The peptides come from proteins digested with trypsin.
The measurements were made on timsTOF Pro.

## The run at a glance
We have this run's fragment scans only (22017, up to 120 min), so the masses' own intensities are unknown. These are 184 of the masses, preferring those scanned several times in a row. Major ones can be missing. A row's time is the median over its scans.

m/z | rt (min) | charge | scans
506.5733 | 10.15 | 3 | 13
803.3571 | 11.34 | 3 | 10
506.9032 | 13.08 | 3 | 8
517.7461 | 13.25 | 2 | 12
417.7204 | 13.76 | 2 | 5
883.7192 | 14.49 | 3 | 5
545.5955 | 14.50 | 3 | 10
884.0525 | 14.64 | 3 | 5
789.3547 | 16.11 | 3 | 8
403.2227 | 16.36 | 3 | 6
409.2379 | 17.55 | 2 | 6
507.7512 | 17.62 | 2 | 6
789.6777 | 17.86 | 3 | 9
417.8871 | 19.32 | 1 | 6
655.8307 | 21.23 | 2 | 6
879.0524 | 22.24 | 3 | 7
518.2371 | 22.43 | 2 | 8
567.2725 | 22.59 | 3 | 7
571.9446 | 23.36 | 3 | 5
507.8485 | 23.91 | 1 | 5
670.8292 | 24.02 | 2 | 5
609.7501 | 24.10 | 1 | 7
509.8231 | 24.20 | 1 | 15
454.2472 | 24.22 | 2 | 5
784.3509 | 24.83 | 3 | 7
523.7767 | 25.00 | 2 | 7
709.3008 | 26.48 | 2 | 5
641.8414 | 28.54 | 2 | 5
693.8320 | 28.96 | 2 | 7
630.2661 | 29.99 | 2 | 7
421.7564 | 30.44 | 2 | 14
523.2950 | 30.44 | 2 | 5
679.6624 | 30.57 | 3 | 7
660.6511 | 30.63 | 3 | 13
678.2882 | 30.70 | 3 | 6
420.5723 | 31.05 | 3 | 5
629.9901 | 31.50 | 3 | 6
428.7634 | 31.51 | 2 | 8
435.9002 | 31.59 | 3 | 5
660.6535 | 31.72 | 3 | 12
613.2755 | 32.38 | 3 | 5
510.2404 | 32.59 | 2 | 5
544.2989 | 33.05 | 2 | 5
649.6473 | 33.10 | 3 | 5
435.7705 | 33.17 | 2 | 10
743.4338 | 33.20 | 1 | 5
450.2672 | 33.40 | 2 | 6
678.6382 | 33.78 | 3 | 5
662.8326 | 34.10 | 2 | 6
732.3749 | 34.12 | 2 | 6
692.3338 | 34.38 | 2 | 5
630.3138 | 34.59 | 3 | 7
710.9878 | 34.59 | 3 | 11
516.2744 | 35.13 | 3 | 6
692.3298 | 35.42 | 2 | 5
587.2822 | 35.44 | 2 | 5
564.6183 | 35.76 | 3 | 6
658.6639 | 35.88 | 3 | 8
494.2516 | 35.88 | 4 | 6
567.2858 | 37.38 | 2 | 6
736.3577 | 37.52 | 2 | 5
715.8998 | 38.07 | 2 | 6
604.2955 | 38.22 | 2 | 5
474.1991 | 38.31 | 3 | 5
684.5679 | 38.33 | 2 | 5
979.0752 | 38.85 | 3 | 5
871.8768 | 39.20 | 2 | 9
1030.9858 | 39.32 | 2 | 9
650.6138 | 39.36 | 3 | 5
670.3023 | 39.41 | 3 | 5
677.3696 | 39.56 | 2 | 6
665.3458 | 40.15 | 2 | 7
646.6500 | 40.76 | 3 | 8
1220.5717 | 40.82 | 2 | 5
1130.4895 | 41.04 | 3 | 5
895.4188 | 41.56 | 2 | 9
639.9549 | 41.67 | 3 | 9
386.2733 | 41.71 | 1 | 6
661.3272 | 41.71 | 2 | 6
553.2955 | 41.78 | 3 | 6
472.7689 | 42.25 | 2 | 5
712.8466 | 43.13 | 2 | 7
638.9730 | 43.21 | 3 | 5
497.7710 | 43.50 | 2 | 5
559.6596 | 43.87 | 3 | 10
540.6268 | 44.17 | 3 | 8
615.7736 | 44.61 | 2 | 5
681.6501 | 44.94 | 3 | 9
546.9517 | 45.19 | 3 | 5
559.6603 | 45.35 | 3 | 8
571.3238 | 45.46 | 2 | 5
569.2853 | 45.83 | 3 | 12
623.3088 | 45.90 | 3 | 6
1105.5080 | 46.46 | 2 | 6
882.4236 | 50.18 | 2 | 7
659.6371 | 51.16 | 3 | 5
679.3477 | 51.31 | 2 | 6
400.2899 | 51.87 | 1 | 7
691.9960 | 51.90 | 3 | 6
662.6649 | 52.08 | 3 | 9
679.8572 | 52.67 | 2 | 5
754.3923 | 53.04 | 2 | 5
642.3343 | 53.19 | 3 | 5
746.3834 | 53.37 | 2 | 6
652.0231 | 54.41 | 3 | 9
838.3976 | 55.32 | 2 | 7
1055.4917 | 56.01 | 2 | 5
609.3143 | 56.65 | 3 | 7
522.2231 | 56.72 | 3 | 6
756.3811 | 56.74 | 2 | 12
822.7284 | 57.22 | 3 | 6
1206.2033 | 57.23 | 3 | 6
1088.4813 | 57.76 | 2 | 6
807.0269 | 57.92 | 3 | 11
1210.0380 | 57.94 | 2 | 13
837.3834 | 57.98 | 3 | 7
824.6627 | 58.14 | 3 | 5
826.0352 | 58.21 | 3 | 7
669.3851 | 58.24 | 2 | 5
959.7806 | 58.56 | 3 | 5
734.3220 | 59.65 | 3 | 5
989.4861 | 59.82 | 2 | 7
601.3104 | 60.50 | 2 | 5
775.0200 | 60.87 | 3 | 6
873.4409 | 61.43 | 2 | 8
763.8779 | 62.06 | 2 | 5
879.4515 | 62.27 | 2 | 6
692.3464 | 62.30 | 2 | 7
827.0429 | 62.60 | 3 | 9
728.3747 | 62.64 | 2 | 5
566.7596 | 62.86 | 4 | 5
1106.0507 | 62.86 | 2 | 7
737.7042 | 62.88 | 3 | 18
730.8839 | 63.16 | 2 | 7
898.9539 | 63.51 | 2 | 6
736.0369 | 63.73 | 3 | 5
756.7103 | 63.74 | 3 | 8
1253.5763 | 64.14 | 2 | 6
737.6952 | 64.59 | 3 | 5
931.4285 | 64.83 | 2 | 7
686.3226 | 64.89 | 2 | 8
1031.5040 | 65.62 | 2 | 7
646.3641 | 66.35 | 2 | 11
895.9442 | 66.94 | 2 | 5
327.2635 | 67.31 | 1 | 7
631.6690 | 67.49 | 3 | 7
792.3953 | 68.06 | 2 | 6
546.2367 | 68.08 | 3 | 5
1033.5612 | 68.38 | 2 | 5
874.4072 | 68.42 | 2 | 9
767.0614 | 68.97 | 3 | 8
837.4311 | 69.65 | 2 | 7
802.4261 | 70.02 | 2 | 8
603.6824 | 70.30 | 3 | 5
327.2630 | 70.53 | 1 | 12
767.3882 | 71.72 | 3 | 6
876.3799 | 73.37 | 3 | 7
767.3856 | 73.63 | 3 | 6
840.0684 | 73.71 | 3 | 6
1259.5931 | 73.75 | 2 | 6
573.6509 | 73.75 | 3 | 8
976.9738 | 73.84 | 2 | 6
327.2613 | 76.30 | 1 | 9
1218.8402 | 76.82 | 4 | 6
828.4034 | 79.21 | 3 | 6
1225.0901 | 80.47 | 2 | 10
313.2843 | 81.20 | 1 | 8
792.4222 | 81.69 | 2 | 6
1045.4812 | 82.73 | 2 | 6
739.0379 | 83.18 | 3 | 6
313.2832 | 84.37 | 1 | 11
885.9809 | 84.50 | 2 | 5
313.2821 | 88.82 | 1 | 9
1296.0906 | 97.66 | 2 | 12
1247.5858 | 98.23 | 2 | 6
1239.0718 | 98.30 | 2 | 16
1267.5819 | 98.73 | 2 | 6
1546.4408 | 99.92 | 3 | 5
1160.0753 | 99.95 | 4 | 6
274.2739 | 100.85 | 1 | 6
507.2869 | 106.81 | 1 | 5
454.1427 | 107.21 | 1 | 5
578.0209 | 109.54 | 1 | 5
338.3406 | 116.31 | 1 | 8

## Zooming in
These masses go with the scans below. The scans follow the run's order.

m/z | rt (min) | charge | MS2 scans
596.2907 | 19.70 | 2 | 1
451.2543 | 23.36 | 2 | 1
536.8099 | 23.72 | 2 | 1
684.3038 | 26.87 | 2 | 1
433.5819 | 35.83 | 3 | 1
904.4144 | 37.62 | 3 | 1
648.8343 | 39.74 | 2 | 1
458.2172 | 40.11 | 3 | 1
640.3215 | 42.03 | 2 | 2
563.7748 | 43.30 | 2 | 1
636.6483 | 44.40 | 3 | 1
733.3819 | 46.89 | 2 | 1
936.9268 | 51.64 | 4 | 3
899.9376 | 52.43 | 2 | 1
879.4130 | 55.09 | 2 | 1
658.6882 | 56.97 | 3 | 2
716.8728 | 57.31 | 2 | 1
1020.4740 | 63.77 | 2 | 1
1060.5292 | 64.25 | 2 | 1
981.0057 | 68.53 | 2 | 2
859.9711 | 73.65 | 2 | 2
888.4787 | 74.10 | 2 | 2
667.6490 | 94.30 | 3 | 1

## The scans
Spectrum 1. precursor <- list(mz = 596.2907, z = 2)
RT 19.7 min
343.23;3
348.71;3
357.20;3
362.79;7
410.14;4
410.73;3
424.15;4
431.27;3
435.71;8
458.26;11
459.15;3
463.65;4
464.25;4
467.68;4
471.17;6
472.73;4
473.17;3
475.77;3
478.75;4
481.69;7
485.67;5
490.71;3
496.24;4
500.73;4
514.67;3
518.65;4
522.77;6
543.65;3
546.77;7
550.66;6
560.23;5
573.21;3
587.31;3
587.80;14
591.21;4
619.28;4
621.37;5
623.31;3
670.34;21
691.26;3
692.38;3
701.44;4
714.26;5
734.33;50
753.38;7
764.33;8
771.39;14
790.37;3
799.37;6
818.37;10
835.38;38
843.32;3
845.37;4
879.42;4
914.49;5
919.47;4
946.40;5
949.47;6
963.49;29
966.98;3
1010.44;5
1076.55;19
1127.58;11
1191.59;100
Best hit: DLKTPEDM(ox)VK
Confidence in the match: 99%
Fragment matches:
| m/z | ion |
|---|---|
| 343.23 | internal LKT |
| 458.26 | b4 |
| 619.28 | y5-H2O |
| 734.33 | y6 |
| 771.39 | a7 |
| 799.37 | b7 |
| 835.38 | y7 |
| 946.40 | b8 |
| 963.49 | y8 |
| 1076.55 | y9 |

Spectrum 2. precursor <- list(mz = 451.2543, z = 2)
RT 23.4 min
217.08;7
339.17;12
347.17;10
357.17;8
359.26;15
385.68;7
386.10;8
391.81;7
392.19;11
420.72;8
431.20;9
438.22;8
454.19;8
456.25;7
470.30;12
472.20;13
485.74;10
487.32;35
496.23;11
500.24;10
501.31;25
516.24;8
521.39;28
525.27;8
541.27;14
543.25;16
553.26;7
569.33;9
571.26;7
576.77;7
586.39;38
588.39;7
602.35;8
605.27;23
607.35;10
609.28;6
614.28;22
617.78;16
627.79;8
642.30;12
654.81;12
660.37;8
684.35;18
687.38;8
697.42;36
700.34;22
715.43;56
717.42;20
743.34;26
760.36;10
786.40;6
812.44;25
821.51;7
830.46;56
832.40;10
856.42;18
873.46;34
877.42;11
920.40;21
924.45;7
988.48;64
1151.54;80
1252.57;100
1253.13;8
Best hit: ADEVQVLK
Confidence in the match: 99%
Fragment matches:
| m/z | ion |
|---|---|
| 339.17 | internal EVQ-H2O |
| 357.17 | internal EVQ |
| 359.26 | y3 |
| 470.30 | y4-NH3 |
| 472.20 | internal DEVQ |
| 487.32 | y4 |
| 586.39 | y5 |
| 642.30 | b6 |
| 697.42 | y6-H2O |
| 715.43 | y6 |
| 812.44 | y7-H2O |
| 830.46 | y7 |

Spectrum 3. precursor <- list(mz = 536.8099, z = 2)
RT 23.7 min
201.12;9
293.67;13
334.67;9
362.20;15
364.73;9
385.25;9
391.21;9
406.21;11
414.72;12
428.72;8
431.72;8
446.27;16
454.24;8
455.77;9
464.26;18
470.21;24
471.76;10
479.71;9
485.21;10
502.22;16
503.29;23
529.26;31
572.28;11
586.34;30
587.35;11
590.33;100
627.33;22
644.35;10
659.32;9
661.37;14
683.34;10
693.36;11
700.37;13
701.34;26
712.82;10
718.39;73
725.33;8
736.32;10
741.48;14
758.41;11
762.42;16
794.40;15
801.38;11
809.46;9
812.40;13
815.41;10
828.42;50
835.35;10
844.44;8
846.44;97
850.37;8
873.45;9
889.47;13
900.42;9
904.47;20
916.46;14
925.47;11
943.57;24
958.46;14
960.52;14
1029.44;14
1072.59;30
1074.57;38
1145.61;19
Best hit: LLQQSGTLGR
Confidence in the match: 90%
Fragment matches:
| m/z | ion |
|---|---|
| 414.72 | y8-H2O++ |
| 446.27 | y4 |
| 471.76 | y9-NH3++ |
| 503.29 | y5 |
| 590.33 | y6 |
| 700.37 | y7-H2O |
| 718.39 | y7 |
| 828.42 | y8-H2O |
| 846.44 | y8 |

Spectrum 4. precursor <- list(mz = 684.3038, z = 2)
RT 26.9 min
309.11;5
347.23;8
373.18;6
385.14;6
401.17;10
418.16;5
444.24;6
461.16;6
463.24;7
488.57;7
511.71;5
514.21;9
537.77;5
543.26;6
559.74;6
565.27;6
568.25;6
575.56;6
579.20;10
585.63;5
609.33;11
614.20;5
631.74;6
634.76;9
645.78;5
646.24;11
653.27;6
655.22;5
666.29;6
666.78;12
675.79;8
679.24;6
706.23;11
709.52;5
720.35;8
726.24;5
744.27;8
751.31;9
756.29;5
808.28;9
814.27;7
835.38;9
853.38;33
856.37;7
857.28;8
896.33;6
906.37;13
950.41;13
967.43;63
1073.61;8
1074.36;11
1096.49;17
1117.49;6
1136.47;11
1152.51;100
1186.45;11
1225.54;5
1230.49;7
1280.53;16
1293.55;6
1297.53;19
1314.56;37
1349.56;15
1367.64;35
Best hit: SQGQNDEFDSIK
Confidence in the match: 99%
Fragment matches:
| m/z | ion |
|---|---|
| 347.23 | y3 |
| 373.18 | a4 |
| 401.17 | b4 |
| 444.24 | y4-H2O |
| 568.25 | y10-NH3++ |
| 609.33 | y5 |
| 675.79 | precursor-NH3++ |
| 720.35 | y6-H2O |
| 835.38 | y7-H2O |
| 853.38 | y7 |
| 906.37 | b8 |
| 950.41 | y8-NH3 |
| 967.43 | y8 |
| 1152.51 | y10 |

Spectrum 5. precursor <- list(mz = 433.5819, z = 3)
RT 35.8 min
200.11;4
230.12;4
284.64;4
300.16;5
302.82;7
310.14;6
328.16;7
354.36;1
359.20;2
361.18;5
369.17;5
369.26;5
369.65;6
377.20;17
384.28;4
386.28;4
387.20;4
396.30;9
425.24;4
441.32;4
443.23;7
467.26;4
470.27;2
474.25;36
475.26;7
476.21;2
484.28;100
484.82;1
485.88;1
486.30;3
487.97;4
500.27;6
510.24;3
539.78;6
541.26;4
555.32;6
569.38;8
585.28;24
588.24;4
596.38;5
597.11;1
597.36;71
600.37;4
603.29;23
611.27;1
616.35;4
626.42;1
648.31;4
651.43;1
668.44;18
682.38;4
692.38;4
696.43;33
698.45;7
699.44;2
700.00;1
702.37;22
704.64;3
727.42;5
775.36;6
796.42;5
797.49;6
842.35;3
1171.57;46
Best hit: RVLDIVEPTEK
Confidence in the match: 99%
Fragment matches:
| m/z | ion |
|---|---|
| 359.20 | y3-H2O |
| 369.26 | b3 |
| 377.20 | y3 |
| 467.26 | b4-NH3 |
| 474.25 | y4 |
| 484.28 | b4 |
| 585.28 | y5-H2O |
| 597.36 | b5 |
| 603.29 | y5 |
| 668.44 | a6 |
| 696.43 | b6 |
| 702.37 | y6 |

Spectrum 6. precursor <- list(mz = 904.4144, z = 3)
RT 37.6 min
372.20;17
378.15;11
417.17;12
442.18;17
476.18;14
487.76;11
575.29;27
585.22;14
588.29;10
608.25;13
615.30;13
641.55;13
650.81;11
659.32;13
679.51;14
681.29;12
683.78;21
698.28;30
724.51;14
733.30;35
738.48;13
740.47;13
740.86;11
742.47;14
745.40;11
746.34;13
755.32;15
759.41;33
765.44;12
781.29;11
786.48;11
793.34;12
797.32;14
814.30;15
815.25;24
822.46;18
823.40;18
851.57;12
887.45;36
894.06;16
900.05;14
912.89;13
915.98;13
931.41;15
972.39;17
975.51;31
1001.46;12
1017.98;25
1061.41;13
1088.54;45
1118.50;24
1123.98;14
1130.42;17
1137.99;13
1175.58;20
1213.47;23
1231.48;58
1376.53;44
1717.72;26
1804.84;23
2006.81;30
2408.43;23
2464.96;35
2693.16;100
Best hit: SN(-nh3)GYANSHASSATYAASNSGAALHGYAK
Confidence in the match: 35%
Could also be: other - 65%
Fragment matches:
| m/z | ion |
|---|---|
| 476.18 | b5 |
| 487.76 | y10++ |
| 575.29 | y5 |
| 588.29 | y12++ |
| 615.30 | y13-NH3++ |
| 650.81 | y14-NH3++ |
| 659.32 | y14++ |
| 733.30 | b15++ |
| 740.86 | y15++ |
| 759.41 | y7 |
| 814.30 | b8 |
| 912.89 | b19++ |
| 972.39 | b10 |
| 1017.98 | y21++ |
| 1088.54 | y11 |
| 1175.58 | y12 |
| 1213.47 | b13-H2O |
| 1231.48 | b13 |
| 1376.53 | b14-H2O |
| 2006.81 | b22-NH3 |

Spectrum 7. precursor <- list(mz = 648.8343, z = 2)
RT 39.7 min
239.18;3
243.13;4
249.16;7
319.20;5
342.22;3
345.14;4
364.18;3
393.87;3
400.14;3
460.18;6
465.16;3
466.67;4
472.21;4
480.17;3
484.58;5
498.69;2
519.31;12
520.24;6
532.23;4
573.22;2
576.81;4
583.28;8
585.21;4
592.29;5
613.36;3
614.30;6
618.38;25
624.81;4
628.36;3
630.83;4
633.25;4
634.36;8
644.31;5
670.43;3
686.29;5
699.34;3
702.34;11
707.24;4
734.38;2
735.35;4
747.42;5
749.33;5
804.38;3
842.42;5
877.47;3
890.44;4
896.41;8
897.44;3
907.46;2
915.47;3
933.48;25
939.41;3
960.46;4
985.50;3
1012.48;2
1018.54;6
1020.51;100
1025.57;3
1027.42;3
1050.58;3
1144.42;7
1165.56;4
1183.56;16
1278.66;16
Best hit: LYSGEEVLSTAK
Confidence in the match: 99%
Fragment matches:
| m/z | ion |
|---|---|
| 249.16 | a2 |
| 319.20 | y3 |
| 364.18 | b3 |
| 519.31 | y5 |
| 532.23 | b5-H2O |
| 583.28 | y11-H2O++ |
| 592.29 | y11++ |
| 618.38 | y6 |
| 747.42 | y7 |
| 915.47 | y9-H2O |
| 933.48 | y9 |
| 960.46 | b9-H2O |
| 1020.51 | y10 |
| 1165.56 | y11-H2O |
| 1183.56 | y11 |

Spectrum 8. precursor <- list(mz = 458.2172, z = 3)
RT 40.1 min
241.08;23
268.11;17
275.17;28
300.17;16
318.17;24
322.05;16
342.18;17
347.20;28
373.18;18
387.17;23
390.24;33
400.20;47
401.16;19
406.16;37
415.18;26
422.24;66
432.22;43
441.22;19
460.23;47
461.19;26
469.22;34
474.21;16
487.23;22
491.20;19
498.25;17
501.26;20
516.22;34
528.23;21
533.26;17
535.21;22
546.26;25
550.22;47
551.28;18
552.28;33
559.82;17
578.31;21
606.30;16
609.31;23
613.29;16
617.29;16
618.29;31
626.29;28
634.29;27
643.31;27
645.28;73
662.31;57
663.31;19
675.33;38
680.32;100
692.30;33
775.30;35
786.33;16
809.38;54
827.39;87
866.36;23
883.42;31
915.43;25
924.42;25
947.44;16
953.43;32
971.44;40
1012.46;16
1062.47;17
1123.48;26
Best hit: SKWGSFEEFQK
Confidence in the match: 99%
Fragment matches:
| m/z | ion |
|---|---|
| 275.17 | y2 |
| 406.16 | internal FEE |
| 422.24 | y3 |
| 441.22 | b4-H2O |
| 546.26 | b5 |
| 551.28 | y4 |
| 643.31 | y10++ |
| 662.31 | y5-H2O |
| 663.31 | y5-NH3 |
| 675.33 | b6-H2O |
| 680.32 | y5 |
| 809.38 | y6-H2O |
| 827.39 | y6 |
| 953.43 | y8-H2O |
| 971.44 | y8 |

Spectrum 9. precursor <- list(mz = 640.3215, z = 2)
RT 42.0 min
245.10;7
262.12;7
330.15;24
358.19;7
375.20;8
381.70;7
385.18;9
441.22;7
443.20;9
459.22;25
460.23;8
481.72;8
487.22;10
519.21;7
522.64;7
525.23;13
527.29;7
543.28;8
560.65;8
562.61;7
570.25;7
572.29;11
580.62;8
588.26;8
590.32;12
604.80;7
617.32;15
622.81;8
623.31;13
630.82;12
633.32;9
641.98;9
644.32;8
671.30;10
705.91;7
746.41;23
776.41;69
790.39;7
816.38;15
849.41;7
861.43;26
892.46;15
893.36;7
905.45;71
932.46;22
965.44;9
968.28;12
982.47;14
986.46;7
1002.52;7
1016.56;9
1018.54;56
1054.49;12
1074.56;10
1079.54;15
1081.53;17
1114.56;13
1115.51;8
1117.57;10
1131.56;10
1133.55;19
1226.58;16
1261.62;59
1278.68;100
Best hit: FNLETTQEGIK
Confidence in the match: 90%
Fragment matches:
| m/z | ion |
|---|---|
| 245.10 | b2-NH3 |
| 262.12 | b2 |
| 375.20 | b3 |
| 487.22 | b4-NH3 |
| 588.26 | b5-NH3 |
| 776.41 | y7 |
| 816.38 | b7-H2O |
| 905.45 | y8 |
| 1018.54 | y9 |
| 1114.56 | y10-H2O |
| 1133.55 | b10 |

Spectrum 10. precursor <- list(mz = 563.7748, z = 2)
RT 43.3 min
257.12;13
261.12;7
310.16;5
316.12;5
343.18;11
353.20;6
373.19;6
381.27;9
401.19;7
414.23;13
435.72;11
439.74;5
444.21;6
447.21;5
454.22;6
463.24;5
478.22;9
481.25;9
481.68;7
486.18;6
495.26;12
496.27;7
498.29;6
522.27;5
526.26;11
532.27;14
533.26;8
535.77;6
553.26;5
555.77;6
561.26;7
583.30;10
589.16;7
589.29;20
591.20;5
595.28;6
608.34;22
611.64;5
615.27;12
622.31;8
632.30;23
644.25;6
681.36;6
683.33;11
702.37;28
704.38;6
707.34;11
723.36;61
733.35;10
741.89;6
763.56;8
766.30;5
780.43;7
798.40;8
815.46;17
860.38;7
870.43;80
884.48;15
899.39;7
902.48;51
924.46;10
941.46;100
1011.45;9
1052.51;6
Best hit: GQAFDLNAYK
Confidence in the match: 99%
Fragment matches:
| m/z | ion |
|---|---|
| 257.12 | b3 |
| 435.72 | y7++ |
| 478.22 | y4-NH3 |
| 495.26 | y4 |
| 526.26 | y9-H2O++ |
| 608.34 | y5 |
| 615.27 | b6-NH3 |
| 632.30 | b6 |
| 723.36 | y6 |
| 870.43 | y7 |
| 941.46 | y8 |
| 1052.51 | y9-NH3 |

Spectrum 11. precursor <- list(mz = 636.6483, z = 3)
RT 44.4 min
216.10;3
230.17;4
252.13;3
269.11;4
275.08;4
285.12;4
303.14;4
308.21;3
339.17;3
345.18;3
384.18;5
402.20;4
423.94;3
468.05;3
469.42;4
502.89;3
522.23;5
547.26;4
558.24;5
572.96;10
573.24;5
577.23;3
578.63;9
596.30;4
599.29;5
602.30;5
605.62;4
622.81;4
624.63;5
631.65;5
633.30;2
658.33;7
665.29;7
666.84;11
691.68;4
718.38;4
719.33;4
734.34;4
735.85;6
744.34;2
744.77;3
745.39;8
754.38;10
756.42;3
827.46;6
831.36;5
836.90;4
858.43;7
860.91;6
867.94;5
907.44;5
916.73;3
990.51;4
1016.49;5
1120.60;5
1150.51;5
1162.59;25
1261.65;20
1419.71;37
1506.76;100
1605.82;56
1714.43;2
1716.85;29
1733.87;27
Best hit: SSQVSSAVGDYARENPLK
Confidence in the match: 99%
Fragment matches:
| m/z | ion |
|---|---|
| 216.10 | internal SQ |
| 285.12 | b3-H2O |
| 402.20 | b4 |
| 558.24 | b6-H2O |
| 578.63 | y16+++ |
| 622.81 | y11-NH3++ |
| 658.33 | y12-NH3++ |
| 666.84 | y12++ |
| 719.33 | b14++ |
| 827.46 | y7 |
| 858.43 | y16-H2O++ |
| 1162.59 | y10 |
| 1261.65 | y11 |
| 1419.71 | y13 |
| 1506.76 | y14 |
| 1605.82 | y15 |
| 1716.85 | y16-NH3 |
| 1733.87 | y16 |

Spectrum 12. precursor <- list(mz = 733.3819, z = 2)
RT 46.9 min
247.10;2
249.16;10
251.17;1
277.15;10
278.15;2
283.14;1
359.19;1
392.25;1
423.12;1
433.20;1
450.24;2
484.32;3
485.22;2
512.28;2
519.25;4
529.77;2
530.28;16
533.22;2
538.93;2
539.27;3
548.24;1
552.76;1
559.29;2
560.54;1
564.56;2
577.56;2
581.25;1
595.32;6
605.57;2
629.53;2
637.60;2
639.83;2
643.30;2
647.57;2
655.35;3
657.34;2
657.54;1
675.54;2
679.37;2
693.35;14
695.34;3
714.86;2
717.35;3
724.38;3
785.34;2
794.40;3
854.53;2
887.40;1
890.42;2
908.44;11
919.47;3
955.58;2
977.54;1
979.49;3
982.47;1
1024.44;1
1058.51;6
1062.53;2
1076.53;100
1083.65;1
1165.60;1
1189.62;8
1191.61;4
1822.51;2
Best hit: YLIPANTYPGQTK
Confidence in the match: 99%
Fragment matches:
| m/z | ion |
|---|---|
| 249.16 | a2 |
| 277.15 | b2 |
| 359.19 | y3-NH3 |
| 512.28 | y5-H2O |
| 529.77 | y10-H2O++ |
| 595.32 | y11++ |
| 655.35 | b6-NH3 |
| 693.35 | y6 |
| 724.38 | precursor-H2O++ |
| 794.40 | y7 |
| 908.44 | y8 |
| 979.49 | y9 |
| 1058.51 | y10-H2O |
| 1076.53 | y10 |
| 1189.62 | y11 |

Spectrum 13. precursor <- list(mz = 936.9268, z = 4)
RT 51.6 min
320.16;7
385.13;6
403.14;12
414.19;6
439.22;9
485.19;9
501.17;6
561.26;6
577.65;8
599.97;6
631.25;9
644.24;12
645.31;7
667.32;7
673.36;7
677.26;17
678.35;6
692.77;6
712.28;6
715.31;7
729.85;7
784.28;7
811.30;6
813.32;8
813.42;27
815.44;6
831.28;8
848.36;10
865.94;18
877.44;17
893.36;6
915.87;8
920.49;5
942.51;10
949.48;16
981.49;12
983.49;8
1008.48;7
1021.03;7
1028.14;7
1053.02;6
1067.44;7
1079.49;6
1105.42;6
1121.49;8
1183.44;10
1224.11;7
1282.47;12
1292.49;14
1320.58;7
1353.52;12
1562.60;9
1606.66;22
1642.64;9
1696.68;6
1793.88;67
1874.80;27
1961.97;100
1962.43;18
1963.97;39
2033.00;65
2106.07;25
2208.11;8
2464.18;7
Best hit: no confident match

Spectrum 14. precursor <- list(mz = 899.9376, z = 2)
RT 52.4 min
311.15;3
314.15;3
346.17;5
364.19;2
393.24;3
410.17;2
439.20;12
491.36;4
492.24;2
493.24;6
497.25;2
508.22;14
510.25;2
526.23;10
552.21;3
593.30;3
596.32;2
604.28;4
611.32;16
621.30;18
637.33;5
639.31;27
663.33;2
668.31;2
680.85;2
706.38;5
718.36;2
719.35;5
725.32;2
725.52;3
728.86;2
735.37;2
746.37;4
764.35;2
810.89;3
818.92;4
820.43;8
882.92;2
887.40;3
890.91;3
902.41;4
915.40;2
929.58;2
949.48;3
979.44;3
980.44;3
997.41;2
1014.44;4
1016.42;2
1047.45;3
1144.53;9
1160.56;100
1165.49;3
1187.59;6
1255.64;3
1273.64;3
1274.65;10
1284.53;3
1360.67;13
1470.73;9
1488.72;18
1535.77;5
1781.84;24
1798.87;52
Best hit: YFQSLPNENNQAFVK
Confidence in the match: 99%
Fragment matches:
| m/z | ion |
|---|---|
| 393.24 | y3 |
| 439.20 | b3 |
| 508.22 | b4-H2O |
| 526.23 | b4 |
| 611.32 | a5 |
| 621.30 | b5-H2O |
| 637.33 | y11++ |
| 639.31 | b5 |
| 680.85 | y12++ |
| 706.38 | y6 |
| 718.36 | b6-H2O |
| 719.35 | b6-NH3 |
| 820.43 | y7 |
| 949.48 | y8 |
| 979.44 | b8 |
| 980.44 | b8 M+1 |
| 1160.56 | y10 |
| 1255.64 | y11-H2O |
| 1273.64 | y11 |
| 1360.67 | y12 |
| 1470.73 | y13-H2O |
| 1488.72 | y13 |
| 1798.87 | precursor |

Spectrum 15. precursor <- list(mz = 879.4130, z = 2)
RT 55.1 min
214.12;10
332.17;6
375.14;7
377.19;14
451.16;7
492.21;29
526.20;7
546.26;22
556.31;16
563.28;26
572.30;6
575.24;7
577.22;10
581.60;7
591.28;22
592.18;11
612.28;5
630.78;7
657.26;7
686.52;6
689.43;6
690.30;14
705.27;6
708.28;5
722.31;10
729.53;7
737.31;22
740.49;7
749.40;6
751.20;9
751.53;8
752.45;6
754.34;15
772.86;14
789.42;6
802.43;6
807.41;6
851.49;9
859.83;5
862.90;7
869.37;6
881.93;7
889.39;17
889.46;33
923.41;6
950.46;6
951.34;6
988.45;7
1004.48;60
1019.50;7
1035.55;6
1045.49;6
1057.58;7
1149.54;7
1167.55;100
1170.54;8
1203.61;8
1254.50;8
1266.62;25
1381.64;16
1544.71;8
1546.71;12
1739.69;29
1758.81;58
Best hit: VNYDVYDSNEVLEAK
Confidence in the match: 99%
Fragment matches:
| m/z | ion |
|---|---|
| 214.12 | b2 |
| 492.21 | b4 |
| 563.28 | a5 |
| 591.28 | b5 |
| 737.31 | b6-NH3 |
| 754.34 | b6 |
| 772.86 | y13++ |
| 802.43 | y7 |
| 869.37 | b7 |
| 889.46 | y8 |
| 1004.48 | y9 |
| 1149.54 | y10-H2O |
| 1167.55 | y10 |
| 1266.62 | y11 |
| 1381.64 | y12 |
| 1544.71 | y13 |

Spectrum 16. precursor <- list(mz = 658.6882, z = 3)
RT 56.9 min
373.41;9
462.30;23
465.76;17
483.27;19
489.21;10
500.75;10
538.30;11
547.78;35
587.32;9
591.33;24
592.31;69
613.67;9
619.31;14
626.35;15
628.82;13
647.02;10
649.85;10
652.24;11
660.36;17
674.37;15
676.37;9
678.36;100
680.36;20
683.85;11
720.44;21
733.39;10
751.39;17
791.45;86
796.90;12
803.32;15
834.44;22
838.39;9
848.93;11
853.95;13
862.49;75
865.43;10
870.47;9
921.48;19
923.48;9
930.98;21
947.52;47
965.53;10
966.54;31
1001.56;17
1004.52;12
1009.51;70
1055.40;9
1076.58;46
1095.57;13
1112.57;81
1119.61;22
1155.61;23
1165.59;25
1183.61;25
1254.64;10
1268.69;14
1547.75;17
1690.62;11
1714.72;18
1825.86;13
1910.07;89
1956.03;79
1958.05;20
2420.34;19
Best hit: none found

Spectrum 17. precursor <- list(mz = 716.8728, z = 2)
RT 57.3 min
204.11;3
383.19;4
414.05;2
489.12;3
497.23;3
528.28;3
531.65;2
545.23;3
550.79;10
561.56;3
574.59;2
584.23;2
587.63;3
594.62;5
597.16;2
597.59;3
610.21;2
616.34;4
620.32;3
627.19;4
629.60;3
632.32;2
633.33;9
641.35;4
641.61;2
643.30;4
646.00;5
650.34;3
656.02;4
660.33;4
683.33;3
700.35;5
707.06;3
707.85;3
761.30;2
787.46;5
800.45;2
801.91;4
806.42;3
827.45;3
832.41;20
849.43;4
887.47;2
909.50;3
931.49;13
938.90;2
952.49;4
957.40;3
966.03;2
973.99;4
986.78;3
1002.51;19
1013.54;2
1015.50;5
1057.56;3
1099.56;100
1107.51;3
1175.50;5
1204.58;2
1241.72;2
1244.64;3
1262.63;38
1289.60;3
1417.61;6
Best hit: no reliable match

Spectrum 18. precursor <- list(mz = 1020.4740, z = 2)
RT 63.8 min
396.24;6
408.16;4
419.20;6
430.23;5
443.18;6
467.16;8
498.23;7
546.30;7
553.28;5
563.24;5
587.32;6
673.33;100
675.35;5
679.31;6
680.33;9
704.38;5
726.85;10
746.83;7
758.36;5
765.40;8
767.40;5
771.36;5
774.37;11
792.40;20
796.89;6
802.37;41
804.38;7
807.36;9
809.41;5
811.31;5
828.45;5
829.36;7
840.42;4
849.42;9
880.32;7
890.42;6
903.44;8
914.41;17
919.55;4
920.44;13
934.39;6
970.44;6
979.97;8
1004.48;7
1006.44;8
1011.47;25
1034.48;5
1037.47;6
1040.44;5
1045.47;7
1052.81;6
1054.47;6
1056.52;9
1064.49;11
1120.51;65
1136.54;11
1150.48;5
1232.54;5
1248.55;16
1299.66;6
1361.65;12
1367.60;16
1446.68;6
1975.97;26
Best hit: VIDGFM(ox)IQGGGFEPGM(ox)QPK
Confidence in the match: 90%
Fragment matches:
| m/z | ion |
|---|---|
| 467.16 | internal DGFM(ox) |
| 673.33 | y6 |
| 679.31 | b6 |
| 774.37 | b7-H2O |
| 792.40 | b7 |
| 802.37 | y7 |
| 903.44 | b8-NH3 |
| 914.41 | y17++ |
| 920.44 | b8 |
| 1006.44 | y9 |
| 1011.47 | precursor-H2O++ |
| 1034.48 | b10 |
| 1045.47 | y10-H2O |
| 1120.51 | y11 |
| 1248.55 | y12 |
| 1361.65 | y13 |
| 1367.60 | b13 |
| 1446.68 | b14-H2O |

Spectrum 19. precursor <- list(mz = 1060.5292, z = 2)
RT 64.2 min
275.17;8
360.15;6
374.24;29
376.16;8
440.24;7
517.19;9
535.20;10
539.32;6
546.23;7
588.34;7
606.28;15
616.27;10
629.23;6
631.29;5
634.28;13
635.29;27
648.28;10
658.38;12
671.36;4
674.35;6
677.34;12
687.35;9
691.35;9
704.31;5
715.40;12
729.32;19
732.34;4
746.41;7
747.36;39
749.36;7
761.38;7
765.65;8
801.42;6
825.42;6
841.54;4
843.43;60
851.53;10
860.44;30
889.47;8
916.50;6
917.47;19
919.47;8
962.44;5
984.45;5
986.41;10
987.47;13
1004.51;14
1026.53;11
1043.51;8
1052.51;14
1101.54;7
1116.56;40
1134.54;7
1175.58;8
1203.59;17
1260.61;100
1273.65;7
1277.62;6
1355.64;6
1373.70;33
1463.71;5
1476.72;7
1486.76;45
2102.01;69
Best hit: GNTFDVLIGSGNTEGNAVVQK
Confidence in the match: 99%
Fragment matches:
| m/z | ion |
|---|---|
| 275.17 | y2 |
| 360.15 | internal SGNT |
| 374.24 | y3 |
| 606.28 | a6 |
| 616.27 | b6-H2O |
| 634.28 | b6 |
| 658.38 | y6 |
| 687.35 | y14++ |
| 715.40 | y7 |
| 747.36 | b7 |
| 860.44 | b8 |
| 889.47 | a9 |
| 917.47 | b9 |
| 987.47 | b10-NH3 |
| 1004.51 | b10 |
| 1043.51 | b11-H2O |
| 1116.56 | y11 |
| 1203.59 | y12 |
| 1260.61 | y13 |
| 1373.70 | y14 |

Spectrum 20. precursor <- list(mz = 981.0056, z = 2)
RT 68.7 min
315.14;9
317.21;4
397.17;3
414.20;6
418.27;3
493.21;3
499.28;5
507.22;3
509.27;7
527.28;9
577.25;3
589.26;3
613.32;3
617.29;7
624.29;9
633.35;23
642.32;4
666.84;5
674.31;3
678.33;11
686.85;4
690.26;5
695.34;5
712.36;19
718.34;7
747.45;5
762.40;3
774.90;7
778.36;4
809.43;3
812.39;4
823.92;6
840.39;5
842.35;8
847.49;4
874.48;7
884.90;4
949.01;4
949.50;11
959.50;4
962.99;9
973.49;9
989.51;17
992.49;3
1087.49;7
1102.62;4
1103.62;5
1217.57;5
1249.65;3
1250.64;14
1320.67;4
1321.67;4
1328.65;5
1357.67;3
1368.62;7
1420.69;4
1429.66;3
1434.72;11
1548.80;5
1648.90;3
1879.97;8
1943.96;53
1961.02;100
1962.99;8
Best hit: not identified

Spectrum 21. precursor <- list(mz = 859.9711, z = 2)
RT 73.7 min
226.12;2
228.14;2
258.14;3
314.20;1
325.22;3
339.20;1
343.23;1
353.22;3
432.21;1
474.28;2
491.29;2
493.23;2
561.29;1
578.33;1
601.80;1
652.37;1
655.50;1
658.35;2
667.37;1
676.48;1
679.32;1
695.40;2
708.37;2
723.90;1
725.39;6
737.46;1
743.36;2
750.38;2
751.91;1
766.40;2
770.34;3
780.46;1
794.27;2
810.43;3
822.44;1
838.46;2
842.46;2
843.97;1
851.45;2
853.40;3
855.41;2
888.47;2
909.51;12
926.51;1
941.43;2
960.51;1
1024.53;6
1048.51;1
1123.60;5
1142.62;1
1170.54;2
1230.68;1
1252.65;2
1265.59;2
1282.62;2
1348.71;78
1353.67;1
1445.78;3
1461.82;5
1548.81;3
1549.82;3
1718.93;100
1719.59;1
Best hit: GLSIPQVDAIFSSTRK
Confidence in the match: 99%
Fragment matches:
| m/z | ion |
|---|---|
| 226.12 | internal PQ |
| 258.14 | b3 |
| 339.20 | internal IPQ |
| 353.22 | b4-H2O |
| 474.28 | y4-NH3 |
| 491.29 | y4 |
| 561.29 | y5-NH3 |
| 578.33 | y5 |
| 695.40 | b7 |
| 708.37 | y6-NH3 |
| 725.39 | y6 |
| 766.40 | y14-NH3++ |
| 810.43 | b8 |
| 822.44 | y15-H2O++ |
| 838.46 | y7 |
| 851.45 | precursor-NH3++ |
| 909.51 | y8 |
| 1024.53 | y9 |
| 1123.60 | y10 |
| 1348.71 | y12 |
| 1461.82 | y13 |
| 1548.81 | y14 |
| 1549.82 | y14 M+1 |
| 1718.93 | precursor |

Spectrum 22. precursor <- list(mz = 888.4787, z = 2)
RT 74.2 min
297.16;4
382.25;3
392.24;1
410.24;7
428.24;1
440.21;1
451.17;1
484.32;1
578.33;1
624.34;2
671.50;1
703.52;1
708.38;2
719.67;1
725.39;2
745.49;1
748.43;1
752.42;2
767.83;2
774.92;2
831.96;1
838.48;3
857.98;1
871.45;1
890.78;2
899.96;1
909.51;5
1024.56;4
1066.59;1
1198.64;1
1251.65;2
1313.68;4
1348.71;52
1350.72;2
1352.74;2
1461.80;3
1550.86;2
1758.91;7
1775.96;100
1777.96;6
Compared with scan 21, the neutral mass is about 57.02 Da heavier. The peaks in common include that scan's y5, y6, y7, y8, y9, y12 and y13. Shifted by that mass: that scan's b7 to 752.42.
Best hit: (cam)-GLSIPQVDAIFSSTRK
Confidence in the match: 70%
Could also be: other - 30%
Fragment matches:
| m/z | ion |
|---|---|
| 297.16 | b3-H2O |
| 410.24 | b4-H2O |
| 428.24 | b4 |
| 440.21 | internal PQVD |
| 578.33 | y5 |
| 708.38 | y6-NH3 |
| 725.39 | y6 |
| 752.42 | b7 |
| 774.92 | y14++ |
| 838.48 | y7 |
| 909.51 | y8 |
| 1024.56 | y9 |
| 1198.64 | b11 |
| 1251.65 | y11 |
| 1348.71 | y12 |
| 1461.80 | y13 |
| 1775.96 | precursor |

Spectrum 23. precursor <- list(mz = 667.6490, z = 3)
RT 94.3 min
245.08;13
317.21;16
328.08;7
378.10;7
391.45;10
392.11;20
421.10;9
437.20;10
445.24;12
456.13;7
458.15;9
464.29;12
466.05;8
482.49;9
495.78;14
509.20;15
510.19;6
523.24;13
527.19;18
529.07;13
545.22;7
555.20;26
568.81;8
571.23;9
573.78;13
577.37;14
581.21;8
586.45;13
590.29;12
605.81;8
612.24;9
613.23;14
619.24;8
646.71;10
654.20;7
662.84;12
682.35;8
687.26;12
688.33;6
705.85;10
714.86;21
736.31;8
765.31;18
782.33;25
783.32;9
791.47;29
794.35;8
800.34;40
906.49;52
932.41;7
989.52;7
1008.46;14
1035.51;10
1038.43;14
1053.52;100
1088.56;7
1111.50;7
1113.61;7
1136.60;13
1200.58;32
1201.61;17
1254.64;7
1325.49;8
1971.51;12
Best hit: EDNDVNLFM(ox)DDVIFGLK isolated at M+1
Confidence in the match: 90%
Fragment matches:
| m/z | ion |
|---|---|
| 245.08 | b2 |
| 317.21 | y3 |
| 378.10 | internal M(ox)DD |
| 445.24 | y8-NH3++ |
| 456.13 | b4-H2O |
| 464.29 | y4 |
| 555.20 | b5-H2O |
| 577.37 | y5 |
| 687.26 | b6 |
| 705.85 | y12-NH3++ |
| 782.33 | b7-H2O |
| 783.32 | b7-NH3 |
| 791.47 | y7 |
| 800.34 | b7 |
| 906.49 | y8 |
| 1035.51 | y9-H2O |
| 1053.52 | y9 |
| 1136.60 | y10-CH4SO |
| 1200.58 | y10 |

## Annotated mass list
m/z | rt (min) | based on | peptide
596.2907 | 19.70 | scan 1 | DLKTPEDM(ox)VK
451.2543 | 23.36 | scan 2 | ADEVQVLK
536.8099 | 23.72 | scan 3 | LLQQSGTLGR
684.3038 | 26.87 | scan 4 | SQGQNDEFDSIK
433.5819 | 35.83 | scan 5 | RVLDIVEPTEK
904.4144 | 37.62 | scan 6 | SN(-nh3)GYANSHASSATYAASNSGAALHGYAK (only a guess)
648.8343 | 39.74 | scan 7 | LYSGEEVLSTAK
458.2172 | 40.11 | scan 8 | SKWGSFEEFQK
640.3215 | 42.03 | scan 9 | FNLETTQEGIK
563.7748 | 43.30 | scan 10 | GQAFDLNAYK
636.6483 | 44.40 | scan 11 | SSQVSSAVGDYARENPLK
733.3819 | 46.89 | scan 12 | YLIPANTYPGQTK
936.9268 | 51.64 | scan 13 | not assigned
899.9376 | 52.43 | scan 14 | YFQSLPNENNQAFVK
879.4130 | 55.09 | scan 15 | VNYDVYDSNEVLEAK
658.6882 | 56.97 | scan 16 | not assigned
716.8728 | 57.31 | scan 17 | not assigned
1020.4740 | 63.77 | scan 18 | VIDGFM(ox)IQGGGFEPGM(ox)QPK
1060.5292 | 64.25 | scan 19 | GNTFDVLIGSGNTEGNAVVQK
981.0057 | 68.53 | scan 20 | not assigned
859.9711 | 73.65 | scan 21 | GLSIPQVDAIFSSTRK
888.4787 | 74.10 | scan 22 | (cam)-GLSIPQVDAIFSSTRK (uncertain)
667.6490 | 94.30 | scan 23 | EDNDVNLFM(ox)DDVIFGLK isolated at M+1